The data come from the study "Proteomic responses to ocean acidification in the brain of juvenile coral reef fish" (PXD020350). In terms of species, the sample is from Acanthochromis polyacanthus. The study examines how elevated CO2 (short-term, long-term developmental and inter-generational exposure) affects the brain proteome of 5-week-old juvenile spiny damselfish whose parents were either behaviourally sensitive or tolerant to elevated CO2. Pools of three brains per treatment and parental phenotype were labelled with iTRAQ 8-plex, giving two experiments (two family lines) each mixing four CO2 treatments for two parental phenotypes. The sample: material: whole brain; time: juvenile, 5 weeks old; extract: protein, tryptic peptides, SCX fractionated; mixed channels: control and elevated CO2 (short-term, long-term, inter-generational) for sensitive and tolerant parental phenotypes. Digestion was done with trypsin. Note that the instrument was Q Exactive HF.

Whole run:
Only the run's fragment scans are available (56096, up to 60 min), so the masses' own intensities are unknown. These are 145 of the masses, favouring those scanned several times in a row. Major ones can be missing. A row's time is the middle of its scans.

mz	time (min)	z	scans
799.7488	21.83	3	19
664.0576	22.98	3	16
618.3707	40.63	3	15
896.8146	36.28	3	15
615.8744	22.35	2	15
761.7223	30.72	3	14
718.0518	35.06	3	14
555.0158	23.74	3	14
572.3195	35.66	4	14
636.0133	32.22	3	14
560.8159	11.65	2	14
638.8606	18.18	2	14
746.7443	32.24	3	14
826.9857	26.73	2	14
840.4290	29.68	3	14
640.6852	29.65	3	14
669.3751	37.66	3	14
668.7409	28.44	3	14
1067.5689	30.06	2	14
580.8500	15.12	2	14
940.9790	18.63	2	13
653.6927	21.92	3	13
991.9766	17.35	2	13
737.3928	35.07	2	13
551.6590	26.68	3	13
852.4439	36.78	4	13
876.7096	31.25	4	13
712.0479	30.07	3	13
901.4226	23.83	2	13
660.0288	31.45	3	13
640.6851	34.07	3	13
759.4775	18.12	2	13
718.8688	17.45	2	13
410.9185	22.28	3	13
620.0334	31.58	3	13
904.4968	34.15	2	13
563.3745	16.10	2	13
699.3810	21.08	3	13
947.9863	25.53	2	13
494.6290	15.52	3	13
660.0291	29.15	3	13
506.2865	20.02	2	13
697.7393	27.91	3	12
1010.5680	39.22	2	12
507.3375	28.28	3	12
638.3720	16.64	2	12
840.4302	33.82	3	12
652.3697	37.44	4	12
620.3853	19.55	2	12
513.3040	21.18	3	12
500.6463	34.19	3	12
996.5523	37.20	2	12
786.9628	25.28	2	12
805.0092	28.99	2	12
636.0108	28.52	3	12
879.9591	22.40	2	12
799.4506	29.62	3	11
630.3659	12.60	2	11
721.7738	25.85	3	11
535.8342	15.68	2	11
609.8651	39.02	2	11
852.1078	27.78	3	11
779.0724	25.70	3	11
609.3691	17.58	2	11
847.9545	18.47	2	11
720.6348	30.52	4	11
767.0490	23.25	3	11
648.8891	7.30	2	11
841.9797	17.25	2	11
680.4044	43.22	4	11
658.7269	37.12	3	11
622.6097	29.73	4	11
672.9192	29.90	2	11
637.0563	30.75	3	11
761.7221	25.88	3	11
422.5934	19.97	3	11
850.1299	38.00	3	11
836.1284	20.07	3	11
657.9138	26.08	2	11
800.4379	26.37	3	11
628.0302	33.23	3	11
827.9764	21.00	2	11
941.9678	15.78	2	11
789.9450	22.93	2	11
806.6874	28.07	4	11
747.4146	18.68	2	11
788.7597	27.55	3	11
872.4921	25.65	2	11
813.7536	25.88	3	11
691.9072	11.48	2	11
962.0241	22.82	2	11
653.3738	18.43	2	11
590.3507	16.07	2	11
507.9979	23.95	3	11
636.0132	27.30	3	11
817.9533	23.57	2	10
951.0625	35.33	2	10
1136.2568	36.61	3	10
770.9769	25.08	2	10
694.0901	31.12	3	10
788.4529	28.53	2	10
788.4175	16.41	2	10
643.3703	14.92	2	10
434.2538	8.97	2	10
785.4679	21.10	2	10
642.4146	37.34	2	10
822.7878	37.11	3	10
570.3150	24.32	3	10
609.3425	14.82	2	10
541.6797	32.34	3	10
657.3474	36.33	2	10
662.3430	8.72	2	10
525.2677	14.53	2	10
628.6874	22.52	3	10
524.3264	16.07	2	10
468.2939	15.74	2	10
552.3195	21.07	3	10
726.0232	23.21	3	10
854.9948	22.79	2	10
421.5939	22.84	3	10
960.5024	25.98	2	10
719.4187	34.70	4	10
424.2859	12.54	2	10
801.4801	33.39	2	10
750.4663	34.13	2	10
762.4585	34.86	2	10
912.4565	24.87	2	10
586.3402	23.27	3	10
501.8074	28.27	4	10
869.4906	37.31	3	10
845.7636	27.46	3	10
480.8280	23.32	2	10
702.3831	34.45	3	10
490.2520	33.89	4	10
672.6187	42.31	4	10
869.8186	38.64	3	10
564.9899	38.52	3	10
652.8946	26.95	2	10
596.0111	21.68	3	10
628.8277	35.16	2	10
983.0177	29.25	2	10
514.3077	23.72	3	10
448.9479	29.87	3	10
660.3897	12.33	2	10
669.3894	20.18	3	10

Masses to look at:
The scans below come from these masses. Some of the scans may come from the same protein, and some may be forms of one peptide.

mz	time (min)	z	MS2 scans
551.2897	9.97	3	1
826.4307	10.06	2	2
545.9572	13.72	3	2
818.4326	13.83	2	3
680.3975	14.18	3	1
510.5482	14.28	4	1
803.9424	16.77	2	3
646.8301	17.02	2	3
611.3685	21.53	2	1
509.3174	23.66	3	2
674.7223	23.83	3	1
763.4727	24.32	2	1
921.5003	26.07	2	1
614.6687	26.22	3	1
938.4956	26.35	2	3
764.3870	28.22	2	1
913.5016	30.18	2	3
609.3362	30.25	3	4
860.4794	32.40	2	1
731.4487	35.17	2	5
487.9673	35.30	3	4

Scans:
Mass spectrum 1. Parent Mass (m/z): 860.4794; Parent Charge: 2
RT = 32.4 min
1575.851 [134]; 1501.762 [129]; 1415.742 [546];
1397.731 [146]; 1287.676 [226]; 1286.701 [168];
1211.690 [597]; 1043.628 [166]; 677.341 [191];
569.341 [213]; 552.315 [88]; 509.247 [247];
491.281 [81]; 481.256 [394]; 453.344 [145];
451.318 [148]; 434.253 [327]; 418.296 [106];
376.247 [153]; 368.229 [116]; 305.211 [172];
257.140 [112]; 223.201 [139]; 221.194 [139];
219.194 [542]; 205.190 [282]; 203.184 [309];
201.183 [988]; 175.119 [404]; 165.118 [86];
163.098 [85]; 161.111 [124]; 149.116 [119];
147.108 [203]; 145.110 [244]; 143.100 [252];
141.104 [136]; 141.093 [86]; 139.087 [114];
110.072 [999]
Interpretation: (+304.21)-EGADITFIPSPLR
Match probability: 90%
Interpreted peaks:
1211.69  y11-H2O
175.12  y1
434.25  b1
569.34  y5
677.34  b4
305.21  intact tag
1286.70  y12
1043.63  y9
368.23  y3-NH3
552.32  y5-NH3
491.28  b2

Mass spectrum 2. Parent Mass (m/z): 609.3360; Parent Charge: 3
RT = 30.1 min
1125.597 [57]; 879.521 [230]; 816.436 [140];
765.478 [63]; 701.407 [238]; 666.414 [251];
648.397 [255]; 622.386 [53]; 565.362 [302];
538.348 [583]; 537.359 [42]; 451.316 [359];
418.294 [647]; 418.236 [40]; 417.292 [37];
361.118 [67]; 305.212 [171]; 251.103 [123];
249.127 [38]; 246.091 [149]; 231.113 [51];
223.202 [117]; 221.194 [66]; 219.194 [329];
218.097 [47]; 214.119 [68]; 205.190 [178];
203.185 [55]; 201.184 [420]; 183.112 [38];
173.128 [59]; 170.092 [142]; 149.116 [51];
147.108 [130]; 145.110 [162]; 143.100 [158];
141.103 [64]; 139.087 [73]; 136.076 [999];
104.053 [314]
Interpretation: (+304.21)-LFTVNMDYSK(+304.21)
Match probability: 99%
Interpreted peaks:
136.08  Y immonium
418.29  b1
538.35  y2
451.32  y1
104.05  M immonium
565.36  b2
648.40  b3-H2O
666.41  b3
701.41  y3
879.52  b5
305.21  intact tag
246.09  int(NM)
816.44  y4
251.10  int(YS)
214.12  int(VN)
361.12  int(NMD)
765.48  b4
218.10  int(NM-CO)

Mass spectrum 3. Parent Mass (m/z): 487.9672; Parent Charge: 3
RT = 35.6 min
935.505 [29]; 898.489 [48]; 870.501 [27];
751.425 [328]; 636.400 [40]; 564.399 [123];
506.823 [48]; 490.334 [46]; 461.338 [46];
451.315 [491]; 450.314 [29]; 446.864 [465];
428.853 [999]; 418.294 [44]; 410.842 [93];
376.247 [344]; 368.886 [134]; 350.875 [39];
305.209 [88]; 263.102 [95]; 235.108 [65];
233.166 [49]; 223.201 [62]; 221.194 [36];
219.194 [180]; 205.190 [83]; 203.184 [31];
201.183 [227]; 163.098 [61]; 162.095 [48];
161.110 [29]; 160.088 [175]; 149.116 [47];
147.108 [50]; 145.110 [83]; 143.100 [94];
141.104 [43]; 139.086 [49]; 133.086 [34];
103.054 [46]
Interpretation: (+304.21)-ALFDFLK(+304.21)
Match probability: 99%
Interpreted peaks:
451.32  y1
376.25  b1
751.43  b4
564.40  y2
305.21  intact tag
898.49  b5
461.34  a2
636.40  b3
870.50  a5

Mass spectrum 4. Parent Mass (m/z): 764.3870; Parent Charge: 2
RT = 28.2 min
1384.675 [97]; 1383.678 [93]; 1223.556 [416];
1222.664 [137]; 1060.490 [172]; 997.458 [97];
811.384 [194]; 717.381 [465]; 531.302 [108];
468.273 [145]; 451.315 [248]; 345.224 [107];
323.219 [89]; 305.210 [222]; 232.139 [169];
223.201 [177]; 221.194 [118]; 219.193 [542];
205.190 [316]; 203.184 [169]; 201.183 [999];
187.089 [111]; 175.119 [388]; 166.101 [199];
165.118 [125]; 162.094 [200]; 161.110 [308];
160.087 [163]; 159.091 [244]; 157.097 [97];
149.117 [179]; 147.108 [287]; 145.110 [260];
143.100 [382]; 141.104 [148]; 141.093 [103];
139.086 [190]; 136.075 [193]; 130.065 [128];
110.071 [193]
Interpretation: (+304.21)-YNNDWWIGR
Match probability: 99%
Interpreted peaks:
717.38  y5
175.12  y1
159.09  W immonium
305.21  intact tag
811.38  b4
136.08  Y immonium
1060.49  y8
232.14  y2
468.27  b1
531.30  y4
345.22  y3
997.46  b5

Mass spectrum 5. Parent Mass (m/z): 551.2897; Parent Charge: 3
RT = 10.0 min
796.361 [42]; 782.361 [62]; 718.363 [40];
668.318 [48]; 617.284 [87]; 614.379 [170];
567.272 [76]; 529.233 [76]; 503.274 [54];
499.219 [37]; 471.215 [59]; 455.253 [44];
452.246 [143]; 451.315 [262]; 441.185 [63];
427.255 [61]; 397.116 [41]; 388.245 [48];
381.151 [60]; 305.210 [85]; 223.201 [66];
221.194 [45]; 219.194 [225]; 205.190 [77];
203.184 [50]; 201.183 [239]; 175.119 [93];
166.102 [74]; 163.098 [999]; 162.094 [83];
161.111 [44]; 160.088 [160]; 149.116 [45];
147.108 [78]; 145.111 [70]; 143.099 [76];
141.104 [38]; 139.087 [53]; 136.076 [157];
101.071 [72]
Interpretation: (+304.21)-M(+15.99)DTNQQYK(+304.21)
Match probability: 99%
Interpreted peaks:
451.32  y1
614.38  y2
136.08  Y immonium
452.25  b1
305.21  intact tag
567.27  b2
101.07  Q immonium
782.36  b4
503.27  b2-CH4SO
668.32  b3
718.36  b4-CH4SO

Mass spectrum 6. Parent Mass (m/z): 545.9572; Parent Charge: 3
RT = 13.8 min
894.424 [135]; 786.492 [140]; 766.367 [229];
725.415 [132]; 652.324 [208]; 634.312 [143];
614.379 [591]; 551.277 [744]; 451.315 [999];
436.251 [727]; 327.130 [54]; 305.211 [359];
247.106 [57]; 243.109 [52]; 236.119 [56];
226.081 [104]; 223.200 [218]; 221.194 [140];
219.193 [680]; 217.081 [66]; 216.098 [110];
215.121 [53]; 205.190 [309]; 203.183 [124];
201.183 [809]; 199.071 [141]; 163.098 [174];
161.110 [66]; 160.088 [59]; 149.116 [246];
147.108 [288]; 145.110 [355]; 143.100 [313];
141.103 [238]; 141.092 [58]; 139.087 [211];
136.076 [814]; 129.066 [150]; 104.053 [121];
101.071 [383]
Against scan 5, the neutral mass is about 16.00 Da lighter. Shared peaks include scan 5's y1 and y2. Shifted by that mass: scan 5's b1 to 436.25, b2 to 551.28, b3 to 652.32, b4 to 766.37.
Interpretation: (+304.21)-MDTNQQYK(+304.21)
Match probability: 99%
Interpreted peaks:
451.32  y1
136.08  Y immonium
551.28  b2
436.25  b1
614.38  y2
101.07  Q immonium
305.21  intact tag
766.37  b4
652.32  b3
634.31  b3-H2O
199.07  int(DT-H2O)
894.42  b5
725.42  y3-NH3
104.05  M immonium
216.10  int(TN)
217.08  int(DT)
243.11  int(NQ)

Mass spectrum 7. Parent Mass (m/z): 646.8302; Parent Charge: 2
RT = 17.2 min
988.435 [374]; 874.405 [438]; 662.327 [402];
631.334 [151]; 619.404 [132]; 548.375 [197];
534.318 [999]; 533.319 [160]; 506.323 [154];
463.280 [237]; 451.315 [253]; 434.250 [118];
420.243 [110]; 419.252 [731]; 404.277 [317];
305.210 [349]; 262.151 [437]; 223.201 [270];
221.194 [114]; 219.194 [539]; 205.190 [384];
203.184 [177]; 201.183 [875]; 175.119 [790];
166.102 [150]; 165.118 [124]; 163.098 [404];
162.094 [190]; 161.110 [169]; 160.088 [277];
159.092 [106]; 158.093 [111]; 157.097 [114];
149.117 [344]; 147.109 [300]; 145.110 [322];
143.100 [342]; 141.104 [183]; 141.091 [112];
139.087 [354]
Interpretation: (+304.21)-NPDVSWDR
Match probability: 90%
Interpreted peaks:
175.12  y1
419.25  b1
874.41  y7
662.33  y5
631.33  b3
158.09  y1-NH3
159.09  W immonium

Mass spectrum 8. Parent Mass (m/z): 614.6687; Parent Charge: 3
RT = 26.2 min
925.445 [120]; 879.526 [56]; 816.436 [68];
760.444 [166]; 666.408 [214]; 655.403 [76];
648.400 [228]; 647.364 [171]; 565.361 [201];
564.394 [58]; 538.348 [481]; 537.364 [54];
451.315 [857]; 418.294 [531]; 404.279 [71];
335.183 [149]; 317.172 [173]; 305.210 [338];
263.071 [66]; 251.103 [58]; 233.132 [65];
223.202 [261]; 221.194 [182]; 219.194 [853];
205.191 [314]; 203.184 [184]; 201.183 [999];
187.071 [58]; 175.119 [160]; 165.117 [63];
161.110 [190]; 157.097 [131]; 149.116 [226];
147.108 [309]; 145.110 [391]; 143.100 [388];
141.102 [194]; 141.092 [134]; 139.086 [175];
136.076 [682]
Against scan 2, the neutral mass is about 16.00 Da heavier. Shared peaks include that scan's b1, b2, b3, b5, y1, y2 and y4.
Interpretation: (+304.21)-LFTVNM(+15.99)DYSK(+304.21)
Match probability: 99%
Interpreted peaks:
451.32  y1
136.08  Y immonium
418.29  b1
538.35  y2
305.21  intact tag
648.40  b3-H2O
666.41  b3
565.36  b2
816.44  y4
879.53  b5
537.36  a2

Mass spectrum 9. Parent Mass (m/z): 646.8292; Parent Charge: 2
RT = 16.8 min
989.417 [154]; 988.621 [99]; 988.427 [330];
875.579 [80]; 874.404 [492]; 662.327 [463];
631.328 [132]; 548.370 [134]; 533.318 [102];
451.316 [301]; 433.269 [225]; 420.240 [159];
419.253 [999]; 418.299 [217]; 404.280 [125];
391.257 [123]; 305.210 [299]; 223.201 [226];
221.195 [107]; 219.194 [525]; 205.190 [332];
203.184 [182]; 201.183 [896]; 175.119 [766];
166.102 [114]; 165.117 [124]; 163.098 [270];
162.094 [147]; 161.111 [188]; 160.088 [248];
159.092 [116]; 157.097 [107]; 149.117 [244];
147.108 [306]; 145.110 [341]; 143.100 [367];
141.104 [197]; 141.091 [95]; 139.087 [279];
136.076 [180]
Same precursor as scan 7 and at about the same time. The peaks in common include scan 7's b1, b3, y1, y5 and y7.
Interpretation: (+304.21)-NPDVSWDR
Match probability: 90%
Interpreted peaks:
419.25  b1
175.12  y1
874.40  y7
662.33  y5
305.21  intact tag
631.33  b3
391.26  a1
159.09  W immonium

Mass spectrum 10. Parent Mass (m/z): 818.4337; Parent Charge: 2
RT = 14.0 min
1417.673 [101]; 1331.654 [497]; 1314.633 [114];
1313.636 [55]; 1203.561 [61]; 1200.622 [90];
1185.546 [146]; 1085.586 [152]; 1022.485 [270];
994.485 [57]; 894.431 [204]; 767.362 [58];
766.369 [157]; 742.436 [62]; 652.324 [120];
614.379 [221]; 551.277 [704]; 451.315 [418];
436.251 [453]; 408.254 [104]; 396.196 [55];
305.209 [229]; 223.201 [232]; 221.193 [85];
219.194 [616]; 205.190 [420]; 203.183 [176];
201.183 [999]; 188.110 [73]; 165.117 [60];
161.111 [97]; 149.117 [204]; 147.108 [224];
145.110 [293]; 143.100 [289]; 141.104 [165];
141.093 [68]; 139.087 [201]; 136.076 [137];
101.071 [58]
The same neutral mass as scan 6, at another charge and at about the same time. Shared peaks include that scan's b1, b2, b3, b4, b5, y1 and y2.
Interpretation: (+304.21)-MDTNQQYK(+304.21)
Match probability: 99%
Interpreted peaks:
551.28  b2
436.25  b1
451.32  y1
1022.49  b6
305.21  intact tag
614.38  y2
894.43  b5
766.37  b4
1085.59  y6
1185.55  b7
136.08  Y immonium
652.32  b3
408.25  a1
1200.62  y7
742.44  y3
101.07  Q immonium
994.49  a6

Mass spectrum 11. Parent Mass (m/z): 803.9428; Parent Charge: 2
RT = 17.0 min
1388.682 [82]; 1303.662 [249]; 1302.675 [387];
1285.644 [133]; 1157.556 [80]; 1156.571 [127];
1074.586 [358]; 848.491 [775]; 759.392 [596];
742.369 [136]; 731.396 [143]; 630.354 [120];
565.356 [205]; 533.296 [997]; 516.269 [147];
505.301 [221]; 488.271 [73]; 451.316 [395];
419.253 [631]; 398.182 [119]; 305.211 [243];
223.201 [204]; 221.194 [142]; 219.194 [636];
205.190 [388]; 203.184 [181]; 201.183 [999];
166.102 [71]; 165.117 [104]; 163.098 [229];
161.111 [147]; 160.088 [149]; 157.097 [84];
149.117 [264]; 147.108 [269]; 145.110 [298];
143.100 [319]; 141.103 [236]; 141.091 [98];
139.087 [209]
Interpretation: (+304.21)-NNPEPWNK(+304.21)
Match probability: 99%
Interpreted peaks:
533.30  b2
848.49  y4
419.25  b1
759.39  b4
451.32  y1
1074.59  y6
305.21  intact tag
505.30  a2
565.36  y2
516.27  b2-NH3
731.40  a4
742.37  b4-NH3
1156.57  b7
630.35  b3
398.18  int(PWN)

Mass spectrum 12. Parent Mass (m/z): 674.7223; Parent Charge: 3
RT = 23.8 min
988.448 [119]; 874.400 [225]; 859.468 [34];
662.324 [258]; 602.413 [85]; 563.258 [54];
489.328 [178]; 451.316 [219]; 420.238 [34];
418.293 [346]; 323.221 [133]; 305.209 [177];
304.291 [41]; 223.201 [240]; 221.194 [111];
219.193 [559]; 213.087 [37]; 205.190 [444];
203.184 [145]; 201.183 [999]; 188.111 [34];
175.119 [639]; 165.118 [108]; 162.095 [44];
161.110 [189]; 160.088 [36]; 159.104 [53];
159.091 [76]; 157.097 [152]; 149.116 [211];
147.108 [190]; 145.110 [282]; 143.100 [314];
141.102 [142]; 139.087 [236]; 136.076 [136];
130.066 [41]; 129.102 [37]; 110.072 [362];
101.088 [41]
Compared with scan 7, the neutral mass is about 729.50 Da heavier. Recurring here: that scan's y1, y5 and y7.
Interpretation: (+304.21)-LALK(+304.21)NPDVSWDR
Match probability: 99%
Interpreted peaks:
175.12  y1
418.29  b1
662.32  y5
874.40  y7
489.33  b2
305.21  intact tag
988.45  y8
602.41  b3
159.09  W immonium
563.26  y4

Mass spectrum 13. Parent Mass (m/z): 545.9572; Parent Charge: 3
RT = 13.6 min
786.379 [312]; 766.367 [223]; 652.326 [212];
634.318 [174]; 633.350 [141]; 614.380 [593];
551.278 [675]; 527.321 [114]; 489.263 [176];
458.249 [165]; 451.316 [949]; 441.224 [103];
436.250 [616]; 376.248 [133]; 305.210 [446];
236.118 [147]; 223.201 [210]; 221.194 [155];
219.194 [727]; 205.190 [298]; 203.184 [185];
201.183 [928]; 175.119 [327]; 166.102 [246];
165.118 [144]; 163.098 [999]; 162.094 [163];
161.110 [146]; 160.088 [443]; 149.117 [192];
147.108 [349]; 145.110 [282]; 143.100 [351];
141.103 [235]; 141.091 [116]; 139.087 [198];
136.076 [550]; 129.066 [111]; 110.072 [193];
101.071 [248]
Same precursor as scan 6 and at about the same time. Recurring here: that scan's b1, b2, b3, b4, y1 and y2.
Interpretation: (+304.21)-MDTNQQYK(+304.21)
Match probability: 99%
Interpreted peaks:
451.32  y1
551.28  b2
436.25  b1
614.38  y2
136.08  Y immonium
305.21  intact tag
101.07  Q immonium
766.37  b4
652.33  b3
634.32  b3-H2O

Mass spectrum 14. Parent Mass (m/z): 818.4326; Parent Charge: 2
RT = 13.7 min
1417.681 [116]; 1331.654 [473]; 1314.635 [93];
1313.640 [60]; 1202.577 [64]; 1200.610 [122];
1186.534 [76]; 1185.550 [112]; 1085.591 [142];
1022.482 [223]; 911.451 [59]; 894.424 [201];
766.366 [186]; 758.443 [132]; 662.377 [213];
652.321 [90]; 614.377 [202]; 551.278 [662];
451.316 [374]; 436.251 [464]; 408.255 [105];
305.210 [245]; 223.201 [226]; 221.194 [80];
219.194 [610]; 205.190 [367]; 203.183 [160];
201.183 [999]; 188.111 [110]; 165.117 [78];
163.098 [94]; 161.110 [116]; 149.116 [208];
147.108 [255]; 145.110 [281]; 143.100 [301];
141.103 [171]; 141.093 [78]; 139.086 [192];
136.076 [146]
Same neutral mass as scan 6, in a different charge state and at about the same time. Recurring here: that scan's b1, b2, b3, b4, b5, y1 and y2.
Interpretation: (+304.21)-MDTNQQYK(+304.21)
Match probability: 99%
Interpreted peaks:
551.28  b2
436.25  b1
451.32  y1
305.21  intact tag
1022.48  b6
614.38  y2
894.42  b5
766.37  b4
136.08  Y immonium
1085.59  y6
1200.61  y7
1185.55  b7
408.26  a1
652.32  b3

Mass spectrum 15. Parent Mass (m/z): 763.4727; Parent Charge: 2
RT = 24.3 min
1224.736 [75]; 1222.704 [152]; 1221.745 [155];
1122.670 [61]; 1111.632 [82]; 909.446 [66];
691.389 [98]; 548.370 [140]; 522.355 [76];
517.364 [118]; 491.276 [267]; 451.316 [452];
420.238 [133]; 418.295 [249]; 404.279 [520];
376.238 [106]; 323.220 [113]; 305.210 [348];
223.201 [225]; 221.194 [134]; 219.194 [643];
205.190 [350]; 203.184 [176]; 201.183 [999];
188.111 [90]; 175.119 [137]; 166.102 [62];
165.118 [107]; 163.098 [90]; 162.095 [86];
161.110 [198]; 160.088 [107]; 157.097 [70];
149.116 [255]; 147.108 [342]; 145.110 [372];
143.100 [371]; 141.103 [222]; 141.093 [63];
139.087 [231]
Interpretation: (+304.21)-VTADISLAK(+304.21)
Match probability: 50%
Not ruled out: (+304.21)-VTADLSLAK(+304.21) (prob. 50%)
Interpreted peaks (first sequence):
404.28  b1
451.32  y1
305.21  intact tag
548.37  a3
691.39  b4
522.36  y2
1122.67  y8

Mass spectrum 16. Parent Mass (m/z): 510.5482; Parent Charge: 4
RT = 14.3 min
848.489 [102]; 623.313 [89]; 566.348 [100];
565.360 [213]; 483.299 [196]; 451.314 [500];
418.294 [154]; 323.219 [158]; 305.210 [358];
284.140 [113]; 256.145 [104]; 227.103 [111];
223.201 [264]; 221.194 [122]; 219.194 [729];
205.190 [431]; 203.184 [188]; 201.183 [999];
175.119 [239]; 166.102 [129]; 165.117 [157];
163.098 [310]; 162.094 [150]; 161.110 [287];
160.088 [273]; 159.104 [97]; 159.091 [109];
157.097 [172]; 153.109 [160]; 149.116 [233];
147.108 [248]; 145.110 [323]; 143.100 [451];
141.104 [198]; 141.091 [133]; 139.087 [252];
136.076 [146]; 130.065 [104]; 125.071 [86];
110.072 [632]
Compared with scan 11, this peptide measures about 432.29 Da heavier. The peaks in common include scan 11's y1, y2 and y4.
Interpretation: (+304.21)-K(+304.21)NNPEPWNK(+304.21)
Match probability: 90%
Interpreted peaks:
451.31  y1
305.21  intact tag
565.36  y2
483.30  b3++
159.09  W immonium
848.49  y4

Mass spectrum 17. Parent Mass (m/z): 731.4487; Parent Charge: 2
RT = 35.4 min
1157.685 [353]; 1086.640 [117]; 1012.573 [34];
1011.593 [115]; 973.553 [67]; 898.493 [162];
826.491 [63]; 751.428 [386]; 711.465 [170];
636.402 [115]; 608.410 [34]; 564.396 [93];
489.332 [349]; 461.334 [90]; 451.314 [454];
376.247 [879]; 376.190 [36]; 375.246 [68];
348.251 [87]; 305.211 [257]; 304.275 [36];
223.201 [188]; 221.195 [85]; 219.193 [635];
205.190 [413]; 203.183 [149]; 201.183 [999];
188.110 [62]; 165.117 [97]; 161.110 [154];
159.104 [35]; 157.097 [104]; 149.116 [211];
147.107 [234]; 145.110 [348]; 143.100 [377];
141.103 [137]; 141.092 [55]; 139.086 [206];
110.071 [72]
Same neutral mass as scan 3, in a different charge state and at about the same time. Recurring here: that scan's b1, b3, b4, b5, y1 and y2.
Interpretation: (+304.21)-ALFDFLK(+304.21)
Match probability: 99%
Interpreted peaks:
376.25  b1
451.31  y1
751.43  b4
489.33  b2
305.21  intact tag
711.47  y3
898.49  b5
1086.64  y6
1011.59  b6
636.40  b3
564.40  y2
461.33  a2
348.25  a1
973.55  y5
826.49  y4
608.41  a3

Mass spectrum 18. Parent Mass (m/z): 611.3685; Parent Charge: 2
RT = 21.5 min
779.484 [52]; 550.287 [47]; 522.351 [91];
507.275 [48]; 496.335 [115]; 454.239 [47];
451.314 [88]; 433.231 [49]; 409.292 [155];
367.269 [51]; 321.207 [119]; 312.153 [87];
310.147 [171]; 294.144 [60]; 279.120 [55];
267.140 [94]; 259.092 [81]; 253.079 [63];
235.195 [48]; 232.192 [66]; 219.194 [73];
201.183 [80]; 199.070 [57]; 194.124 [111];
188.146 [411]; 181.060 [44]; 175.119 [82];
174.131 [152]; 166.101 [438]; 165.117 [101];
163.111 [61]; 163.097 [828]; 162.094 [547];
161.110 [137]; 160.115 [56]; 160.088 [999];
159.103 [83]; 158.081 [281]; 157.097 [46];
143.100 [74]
Interpretation: (+42.01)-SSLLGTVAK(+304.21)
Match probability: 40%
Interpreted peaks:
522.35  y2
451.31  y1
312.15  b3-H2O
199.07  b2-H2O
779.48  y5

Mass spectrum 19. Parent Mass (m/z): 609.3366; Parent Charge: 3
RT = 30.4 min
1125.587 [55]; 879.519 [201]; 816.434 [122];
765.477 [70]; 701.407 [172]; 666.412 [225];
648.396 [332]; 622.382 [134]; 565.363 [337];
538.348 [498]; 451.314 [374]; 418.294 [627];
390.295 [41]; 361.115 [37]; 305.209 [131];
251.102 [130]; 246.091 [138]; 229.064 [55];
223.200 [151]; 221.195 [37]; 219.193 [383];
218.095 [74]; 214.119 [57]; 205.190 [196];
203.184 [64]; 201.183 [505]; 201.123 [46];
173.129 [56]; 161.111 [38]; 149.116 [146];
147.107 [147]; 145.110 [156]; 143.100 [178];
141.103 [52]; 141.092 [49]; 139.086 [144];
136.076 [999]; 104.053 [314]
Same precursor as scan 2 and at about the same time. Recurring here: scan 2's b2, b3, b4, b5, y1, y2, y3 and y4.
Interpretation: (+304.21)-LFTVNMDYSK(+304.21)
Match probability: 99%
Interpreted peaks:
136.08  Y immonium
418.29  b1
538.35  y2
451.31  y1
565.36  b2
648.40  b3-H2O
104.05  M immonium
666.41  b3
879.52  b5
701.41  y3
246.09  int(NM)
305.21  intact tag
251.10  int(YS)
816.43  y4
218.10  int(NM-CO)
765.48  b4
214.12  int(VN)
173.13  int(TV-CO)
1125.59  b7
201.12  int(TV)
390.30  a1
361.12  int(NMD)

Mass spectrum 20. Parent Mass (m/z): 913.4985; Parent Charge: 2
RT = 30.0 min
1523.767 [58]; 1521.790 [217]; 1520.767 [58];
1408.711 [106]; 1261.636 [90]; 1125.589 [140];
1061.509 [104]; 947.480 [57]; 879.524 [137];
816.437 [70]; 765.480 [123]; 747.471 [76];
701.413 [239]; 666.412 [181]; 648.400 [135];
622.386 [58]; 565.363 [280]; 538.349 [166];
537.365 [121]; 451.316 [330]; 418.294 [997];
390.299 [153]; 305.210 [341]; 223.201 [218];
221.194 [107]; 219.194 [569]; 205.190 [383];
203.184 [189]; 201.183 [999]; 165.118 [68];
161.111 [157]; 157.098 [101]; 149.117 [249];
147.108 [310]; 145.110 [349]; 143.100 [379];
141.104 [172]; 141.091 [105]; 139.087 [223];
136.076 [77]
The same neutral mass as scan 2, at another charge and at about the same time. Shared peaks include scan 2's b2, b3, b4, b5, y1, y2, y3 and y4.
Interpretation: (+304.21)-LFTVNMDYSK(+304.21)
Match probability: 99%
Interpreted peaks:
418.29  b1
305.21  intact tag
451.32  y1
565.36  b2
701.41  y3
666.41  b3
538.35  y2
390.30  a1
1125.59  b7
879.52  b5
648.40  b3-H2O
765.48  b4
537.37  a2
1408.71  y9
1261.64  y8
136.08  Y immonium
747.47  b4-H2O
816.44  y4
947.48  y5

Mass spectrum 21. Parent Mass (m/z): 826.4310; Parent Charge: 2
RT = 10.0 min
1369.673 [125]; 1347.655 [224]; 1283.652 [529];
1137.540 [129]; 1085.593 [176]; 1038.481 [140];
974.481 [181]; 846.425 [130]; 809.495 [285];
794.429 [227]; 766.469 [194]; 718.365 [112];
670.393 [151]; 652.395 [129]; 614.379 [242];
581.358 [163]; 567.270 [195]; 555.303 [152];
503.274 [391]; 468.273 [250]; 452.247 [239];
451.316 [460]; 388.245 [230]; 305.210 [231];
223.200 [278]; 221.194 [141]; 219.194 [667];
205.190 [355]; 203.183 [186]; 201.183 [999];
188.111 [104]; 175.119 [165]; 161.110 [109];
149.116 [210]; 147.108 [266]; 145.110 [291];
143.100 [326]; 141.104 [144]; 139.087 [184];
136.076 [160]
Same neutral mass as scan 5, at another charge and at about the same time. Shared peaks include that scan's b1, b2, y1 and y2.
Interpretation: (+304.21)-M(+15.99)DTNQQYK(+304.21)
Match probability: 99%
Interpreted peaks:
451.32  y1
503.27  b2-CH4SO
614.38  y2
452.25  b1
305.21  intact tag
794.43  prec-CH4SO++
567.27  b2
974.48  b6-CH4SO
1085.59  y6
136.08  Y immonium
1038.48  b6
846.43  b5-CH4SO
1137.54  b7-CH4SO
718.37  b4-CH4SO

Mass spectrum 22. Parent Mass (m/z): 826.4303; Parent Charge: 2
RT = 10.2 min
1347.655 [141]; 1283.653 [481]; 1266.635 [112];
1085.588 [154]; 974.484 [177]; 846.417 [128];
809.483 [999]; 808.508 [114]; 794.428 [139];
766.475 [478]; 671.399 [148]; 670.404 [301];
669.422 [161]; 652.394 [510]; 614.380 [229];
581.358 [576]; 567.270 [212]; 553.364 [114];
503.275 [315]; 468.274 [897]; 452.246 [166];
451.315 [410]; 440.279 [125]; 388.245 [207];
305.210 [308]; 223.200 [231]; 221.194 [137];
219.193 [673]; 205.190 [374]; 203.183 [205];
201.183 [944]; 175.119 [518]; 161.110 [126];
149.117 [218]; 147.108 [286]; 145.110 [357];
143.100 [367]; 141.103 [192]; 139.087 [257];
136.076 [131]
The same neutral mass as scan 5, in a different charge state and at about the same time. Shared peaks include scan 5's b1, b2, y1 and y2.
Interpretation: (+304.21)-M(+15.99)DTNQQYK(+304.21)
Match probability: 90%
Interpreted peaks:
451.32  y1
503.28  b2-CH4SO
305.21  intact tag
614.38  y2
567.27  b2
974.48  b6-CH4SO
452.25  b1
1085.59  y6
794.43  prec-CH4SO++
136.08  Y immonium
846.42  b5-CH4SO

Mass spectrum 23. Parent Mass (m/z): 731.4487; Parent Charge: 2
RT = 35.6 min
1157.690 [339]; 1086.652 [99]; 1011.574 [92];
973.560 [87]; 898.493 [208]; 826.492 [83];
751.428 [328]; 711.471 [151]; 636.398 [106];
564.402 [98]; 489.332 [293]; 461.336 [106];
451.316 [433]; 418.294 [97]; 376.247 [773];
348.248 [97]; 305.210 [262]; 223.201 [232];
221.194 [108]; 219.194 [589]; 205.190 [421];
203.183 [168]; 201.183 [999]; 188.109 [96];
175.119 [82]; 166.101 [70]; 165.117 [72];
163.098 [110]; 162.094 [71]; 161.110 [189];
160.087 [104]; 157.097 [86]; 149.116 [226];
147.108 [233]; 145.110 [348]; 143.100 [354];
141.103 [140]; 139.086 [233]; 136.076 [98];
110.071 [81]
The same precursor as scan 17 and at about the same time. Recurring here: scan 17's b5, b6, y1, y2, y3, y4, y5 and y6.
Interpretation: (+304.21)-ALFDFLK(+304.21)
Match probability: 99%
Interpreted peaks:
376.25  b1
451.32  y1
751.43  b4
489.33  b2
305.21  intact tag
898.49  b5
711.47  y3
636.40  b3
461.34  a2
1086.65  y6
564.40  y2
348.25  a1
1011.57  b6
973.56  y5
826.49  y4

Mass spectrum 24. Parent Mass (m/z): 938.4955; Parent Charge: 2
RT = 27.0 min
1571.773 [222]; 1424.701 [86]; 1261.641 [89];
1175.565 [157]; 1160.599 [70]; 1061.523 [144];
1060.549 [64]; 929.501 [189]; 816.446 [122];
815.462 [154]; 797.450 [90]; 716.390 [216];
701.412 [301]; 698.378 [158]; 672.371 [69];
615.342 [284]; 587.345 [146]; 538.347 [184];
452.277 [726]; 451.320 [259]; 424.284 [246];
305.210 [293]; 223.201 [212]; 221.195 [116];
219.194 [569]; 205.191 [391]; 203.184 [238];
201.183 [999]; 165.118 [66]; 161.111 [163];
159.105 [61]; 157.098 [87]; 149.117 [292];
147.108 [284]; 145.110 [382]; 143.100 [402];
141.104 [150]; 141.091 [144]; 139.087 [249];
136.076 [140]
Interpretation: (+304.21)-FYTVNMDYSK(+304.21)
Match probability: 99%
Interpreted peaks:
452.28  b1
701.41  y3
305.21  intact tag
615.34  b2
451.32  y1
424.28  a1
716.39  b3
929.50  b5
538.35  y2
698.38  b3-H2O
1175.57  b7
815.46  b4
587.35  a2
1061.52  y6
136.08  Y immonium
816.45  y4
797.45  b4-H2O
1261.64  y8
1424.70  y9
1160.60  y7
1060.55  b6

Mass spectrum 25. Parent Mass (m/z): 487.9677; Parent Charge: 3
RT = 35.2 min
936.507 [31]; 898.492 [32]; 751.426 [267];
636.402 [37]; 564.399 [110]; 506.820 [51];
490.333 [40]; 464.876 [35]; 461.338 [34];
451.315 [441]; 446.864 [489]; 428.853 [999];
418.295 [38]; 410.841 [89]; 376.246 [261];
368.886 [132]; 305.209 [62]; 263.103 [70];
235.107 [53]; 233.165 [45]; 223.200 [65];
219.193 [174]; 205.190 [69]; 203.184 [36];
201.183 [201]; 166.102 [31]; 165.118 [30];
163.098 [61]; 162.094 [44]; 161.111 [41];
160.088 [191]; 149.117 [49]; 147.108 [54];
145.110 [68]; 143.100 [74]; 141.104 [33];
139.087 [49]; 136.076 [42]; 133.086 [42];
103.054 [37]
The same precursor as scan 3 and at about the same time. Shared peaks include that scan's b1, b3, b4, b5, y1 and y2.
Interpretation: (+304.21)-ALFDFLK(+304.21)
Match probability: 99%
Interpreted peaks:
451.32  y1
751.43  b4
376.25  b1
564.40  y2
305.21  intact tag
636.40  b3
461.34  a2
898.49  b5

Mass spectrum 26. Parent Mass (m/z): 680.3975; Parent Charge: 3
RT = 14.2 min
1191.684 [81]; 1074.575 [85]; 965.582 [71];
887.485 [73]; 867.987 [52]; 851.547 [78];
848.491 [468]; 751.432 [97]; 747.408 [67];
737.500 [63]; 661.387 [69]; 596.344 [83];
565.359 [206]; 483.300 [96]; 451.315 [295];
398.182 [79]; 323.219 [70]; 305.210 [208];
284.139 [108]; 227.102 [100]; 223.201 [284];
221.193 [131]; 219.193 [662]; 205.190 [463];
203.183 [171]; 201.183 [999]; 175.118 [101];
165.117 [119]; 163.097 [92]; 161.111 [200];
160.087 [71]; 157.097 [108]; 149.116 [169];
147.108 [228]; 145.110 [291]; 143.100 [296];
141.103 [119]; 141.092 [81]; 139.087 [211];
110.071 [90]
Same neutral mass as scan 16, at another charge and at about the same time. Shared peaks include scan 16's b3++, y1, y2 and y4.
Interpretation: (+304.21)-K(+304.21)NNPEPWNK(+304.21)
Match probability: 99%
Interpreted peaks:
848.49  y4
451.32  y1
305.21  intact tag
565.36  y2
751.43  y3
483.30  b3++
1074.58  y6
596.34  b5++
1191.68  b5
851.55  b2
965.58  b3
737.50  b1

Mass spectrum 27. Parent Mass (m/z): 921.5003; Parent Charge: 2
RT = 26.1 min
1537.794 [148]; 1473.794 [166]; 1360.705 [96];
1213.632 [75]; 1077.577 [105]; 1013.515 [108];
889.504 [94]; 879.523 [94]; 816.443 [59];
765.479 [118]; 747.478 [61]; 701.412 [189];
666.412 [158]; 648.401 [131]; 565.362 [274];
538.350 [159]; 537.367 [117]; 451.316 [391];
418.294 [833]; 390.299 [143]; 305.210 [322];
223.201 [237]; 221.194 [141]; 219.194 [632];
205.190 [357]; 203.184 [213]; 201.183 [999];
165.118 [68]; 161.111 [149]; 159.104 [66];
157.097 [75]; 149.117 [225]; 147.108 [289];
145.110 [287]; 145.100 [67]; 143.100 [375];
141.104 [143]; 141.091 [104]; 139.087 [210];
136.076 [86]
Same neutral mass as scan 8, in a different charge state and at about the same time. Shared peaks include that scan's b1, b2, b3, b5, y1, y2 and y4.
Interpretation: (+304.21)-LFTVNM(+15.99)DYSK(+304.21)
Match probability: 99%
Interpreted peaks:
418.29  b1
451.32  y1
305.21  intact tag
565.36  b2
701.41  y3
538.35  y2
666.41  b3
390.30  a1
648.40  b3-H2O
765.48  b4
537.37  a2
1013.52  y6-CH4SO
1360.71  y9-CH4SO
889.50  prec-CH4SO++
879.52  b5
136.08  Y immonium
1213.63  y8-CH4SO
747.48  b4-H2O
816.44  y4

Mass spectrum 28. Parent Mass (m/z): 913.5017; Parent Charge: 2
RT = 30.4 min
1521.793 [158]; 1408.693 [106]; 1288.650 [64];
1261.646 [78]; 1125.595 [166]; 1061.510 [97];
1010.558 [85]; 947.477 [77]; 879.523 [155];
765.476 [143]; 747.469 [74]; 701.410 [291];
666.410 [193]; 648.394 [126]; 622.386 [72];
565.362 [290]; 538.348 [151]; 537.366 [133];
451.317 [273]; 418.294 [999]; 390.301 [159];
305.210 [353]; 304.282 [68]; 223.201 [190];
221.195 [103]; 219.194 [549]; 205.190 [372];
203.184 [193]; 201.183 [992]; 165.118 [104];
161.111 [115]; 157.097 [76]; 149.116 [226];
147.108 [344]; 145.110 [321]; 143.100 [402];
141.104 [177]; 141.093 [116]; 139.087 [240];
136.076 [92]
Same neutral mass as scan 19, in a different charge state and at about the same time. The peaks in common include that scan's b2, b3, b4, b5, b7, y1, y2 and y3.
Interpretation: (+304.21)-LFTVNMDYSK(+304.21)
Match probability: 99%
Interpreted peaks:
418.29  b1
305.21  intact tag
701.41  y3
565.36  b2
451.32  y1
666.41  b3
1125.60  b7
390.30  a1
879.52  b5
538.35  y2
765.48  b4
537.37  a2
648.39  b3-H2O
1408.69  y9
1061.51  y6
136.08  Y immonium
1010.56  b6
1261.65  y8
947.48  y5
747.47  b4-H2O
1288.65  b8

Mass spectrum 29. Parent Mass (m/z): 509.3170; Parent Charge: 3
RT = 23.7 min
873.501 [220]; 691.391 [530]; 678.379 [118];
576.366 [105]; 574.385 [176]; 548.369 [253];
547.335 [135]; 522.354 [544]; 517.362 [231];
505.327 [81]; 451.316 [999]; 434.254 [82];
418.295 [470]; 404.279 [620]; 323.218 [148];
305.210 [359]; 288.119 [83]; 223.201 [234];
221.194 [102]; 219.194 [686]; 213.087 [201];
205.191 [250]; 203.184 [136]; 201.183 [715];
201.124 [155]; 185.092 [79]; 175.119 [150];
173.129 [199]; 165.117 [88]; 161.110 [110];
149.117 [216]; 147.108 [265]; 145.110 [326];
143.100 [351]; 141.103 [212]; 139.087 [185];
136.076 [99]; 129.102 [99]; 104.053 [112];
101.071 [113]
Interpretation: (+304.21)-VTADISLAK(+304.21)
Match probability: 50%
Not ruled out: (+304.21)-VTADLSLAK(+304.21) (prob. 50%)
Interpreted peaks (first sequence):
451.32  y1
404.28  b1
522.35  y2
691.39  b4
305.21  intact tag
548.37  a3
873.50  b6-H2O
576.37  b3
288.12  int(TAD)
505.33  b2

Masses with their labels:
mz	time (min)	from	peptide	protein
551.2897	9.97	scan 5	(+304.21)-M(+15.99)DTNQQYK(+304.21)	Cytochrome c oxidase subunit NDUFA4 (A0A3Q1FLI6)
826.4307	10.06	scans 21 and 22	(+304.21)-M(+15.99)DTNQQYK(+304.21)	Cytochrome c oxidase subunit NDUFA4 (A0A3Q1FLI6)
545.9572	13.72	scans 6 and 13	(+304.21)-MDTNQQYK(+304.21)	Cytochrome c oxidase subunit NDUFA4 (A0A3Q1FLI6)
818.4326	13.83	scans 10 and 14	(+304.21)-MDTNQQYK(+304.21)	Cytochrome c oxidase subunit NDUFA4 (A0A3Q1FLI6)
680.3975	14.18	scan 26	(+304.21)-K(+304.21)NNPEPWNK(+304.21)	Cytochrome c oxidase subunit NDUFA4 (A0A3Q1FLI6)
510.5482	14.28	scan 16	(+304.21)-K(+304.21)NNPEPWNK(+304.21)	Cytochrome c oxidase subunit NDUFA4 (A0A3Q1FLI6)
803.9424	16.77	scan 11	(+304.21)-NNPEPWNK(+304.21)	Cytochrome c oxidase subunit NDUFA4 (A0A3Q1FLI6)
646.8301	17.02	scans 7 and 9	(+304.21)-NPDVSWDR	Cytochrome c oxidase subunit NDUFA4 (A0A3Q1FLI6)
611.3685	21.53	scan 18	(+42.01)-SSLLGTVAK(+304.21) (only a guess)	Cytochrome c oxidase subunit NDUFA4 (A0A3Q1FLI6), if the peptide is right
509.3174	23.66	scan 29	(+304.21)-VTADISLAK(+304.21) (I or L uncertain)	Calcium channel, voltage-dependent, beta 4b subunit (A0A3Q1G5D2)
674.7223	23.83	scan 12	(+304.21)-LALK(+304.21)NPDVSWDR	Cytochrome c oxidase subunit NDUFA4 (A0A3Q1FLI6)
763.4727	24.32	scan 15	(+304.21)-VTADISLAK(+304.21) (I or L uncertain)	Calcium channel, voltage-dependent, beta 4b subunit (A0A3Q1G5D2)
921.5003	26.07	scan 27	(+304.21)-LFTVNM(+15.99)DYSK(+304.21)	Cytochrome c oxidase subunit NDUFA4 (A0A3Q1FLI6)
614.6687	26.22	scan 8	(+304.21)-LFTVNM(+15.99)DYSK(+304.21)	Cytochrome c oxidase subunit NDUFA4 (A0A3Q1FLI6)
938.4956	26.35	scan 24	(+304.21)-FYTVNMDYSK(+304.21)	a variant or close relative of Cytochrome c oxidase subunit NDUFA4 (A0A3Q1FLI6)
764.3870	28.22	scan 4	(+304.21)-YNNDWWIGR	a variant or close relative of Calcium channel, voltage-dependent, beta 4b subunit (A0A3Q1G5D2)
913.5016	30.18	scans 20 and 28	(+304.21)-LFTVNMDYSK(+304.21)	Cytochrome c oxidase subunit NDUFA4 (A0A3Q1FLI6)
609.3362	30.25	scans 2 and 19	(+304.21)-LFTVNMDYSK(+304.21)	Cytochrome c oxidase subunit NDUFA4 (A0A3Q1FLI6)
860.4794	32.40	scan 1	(+304.21)-EGADITFIPSPLR	a variant or close relative of Calcium channel, voltage-dependent, beta 4b subunit (A0A3Q1G5D2)
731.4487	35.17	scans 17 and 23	(+304.21)-ALFDFLK(+304.21)	Calcium channel, voltage-dependent, beta 4b subunit (A0A3Q1G5D2)
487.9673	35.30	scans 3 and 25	(+304.21)-ALFDFLK(+304.21)	Calcium channel, voltage-dependent, beta 4b subunit (A0A3Q1G5D2)

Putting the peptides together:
- Scans 1, 3, 4, 15, 17, 23, 25 and 29: 4 peptides of Calcium channel, voltage-dependent, beta 4b subunit (A0A3Q1G5D2) or of its close relatives.
- Scans 2, 5, 6, 7, 8, 9, 10, 11, 12, 13, 14, 16, 19, 20, 21, 22, 24, 26, 27 and 28: 7 peptides of Cytochrome c oxidase subunit NDUFA4 (A0A3Q1FLI6) or of its close relatives. Scan 18 may belong here too.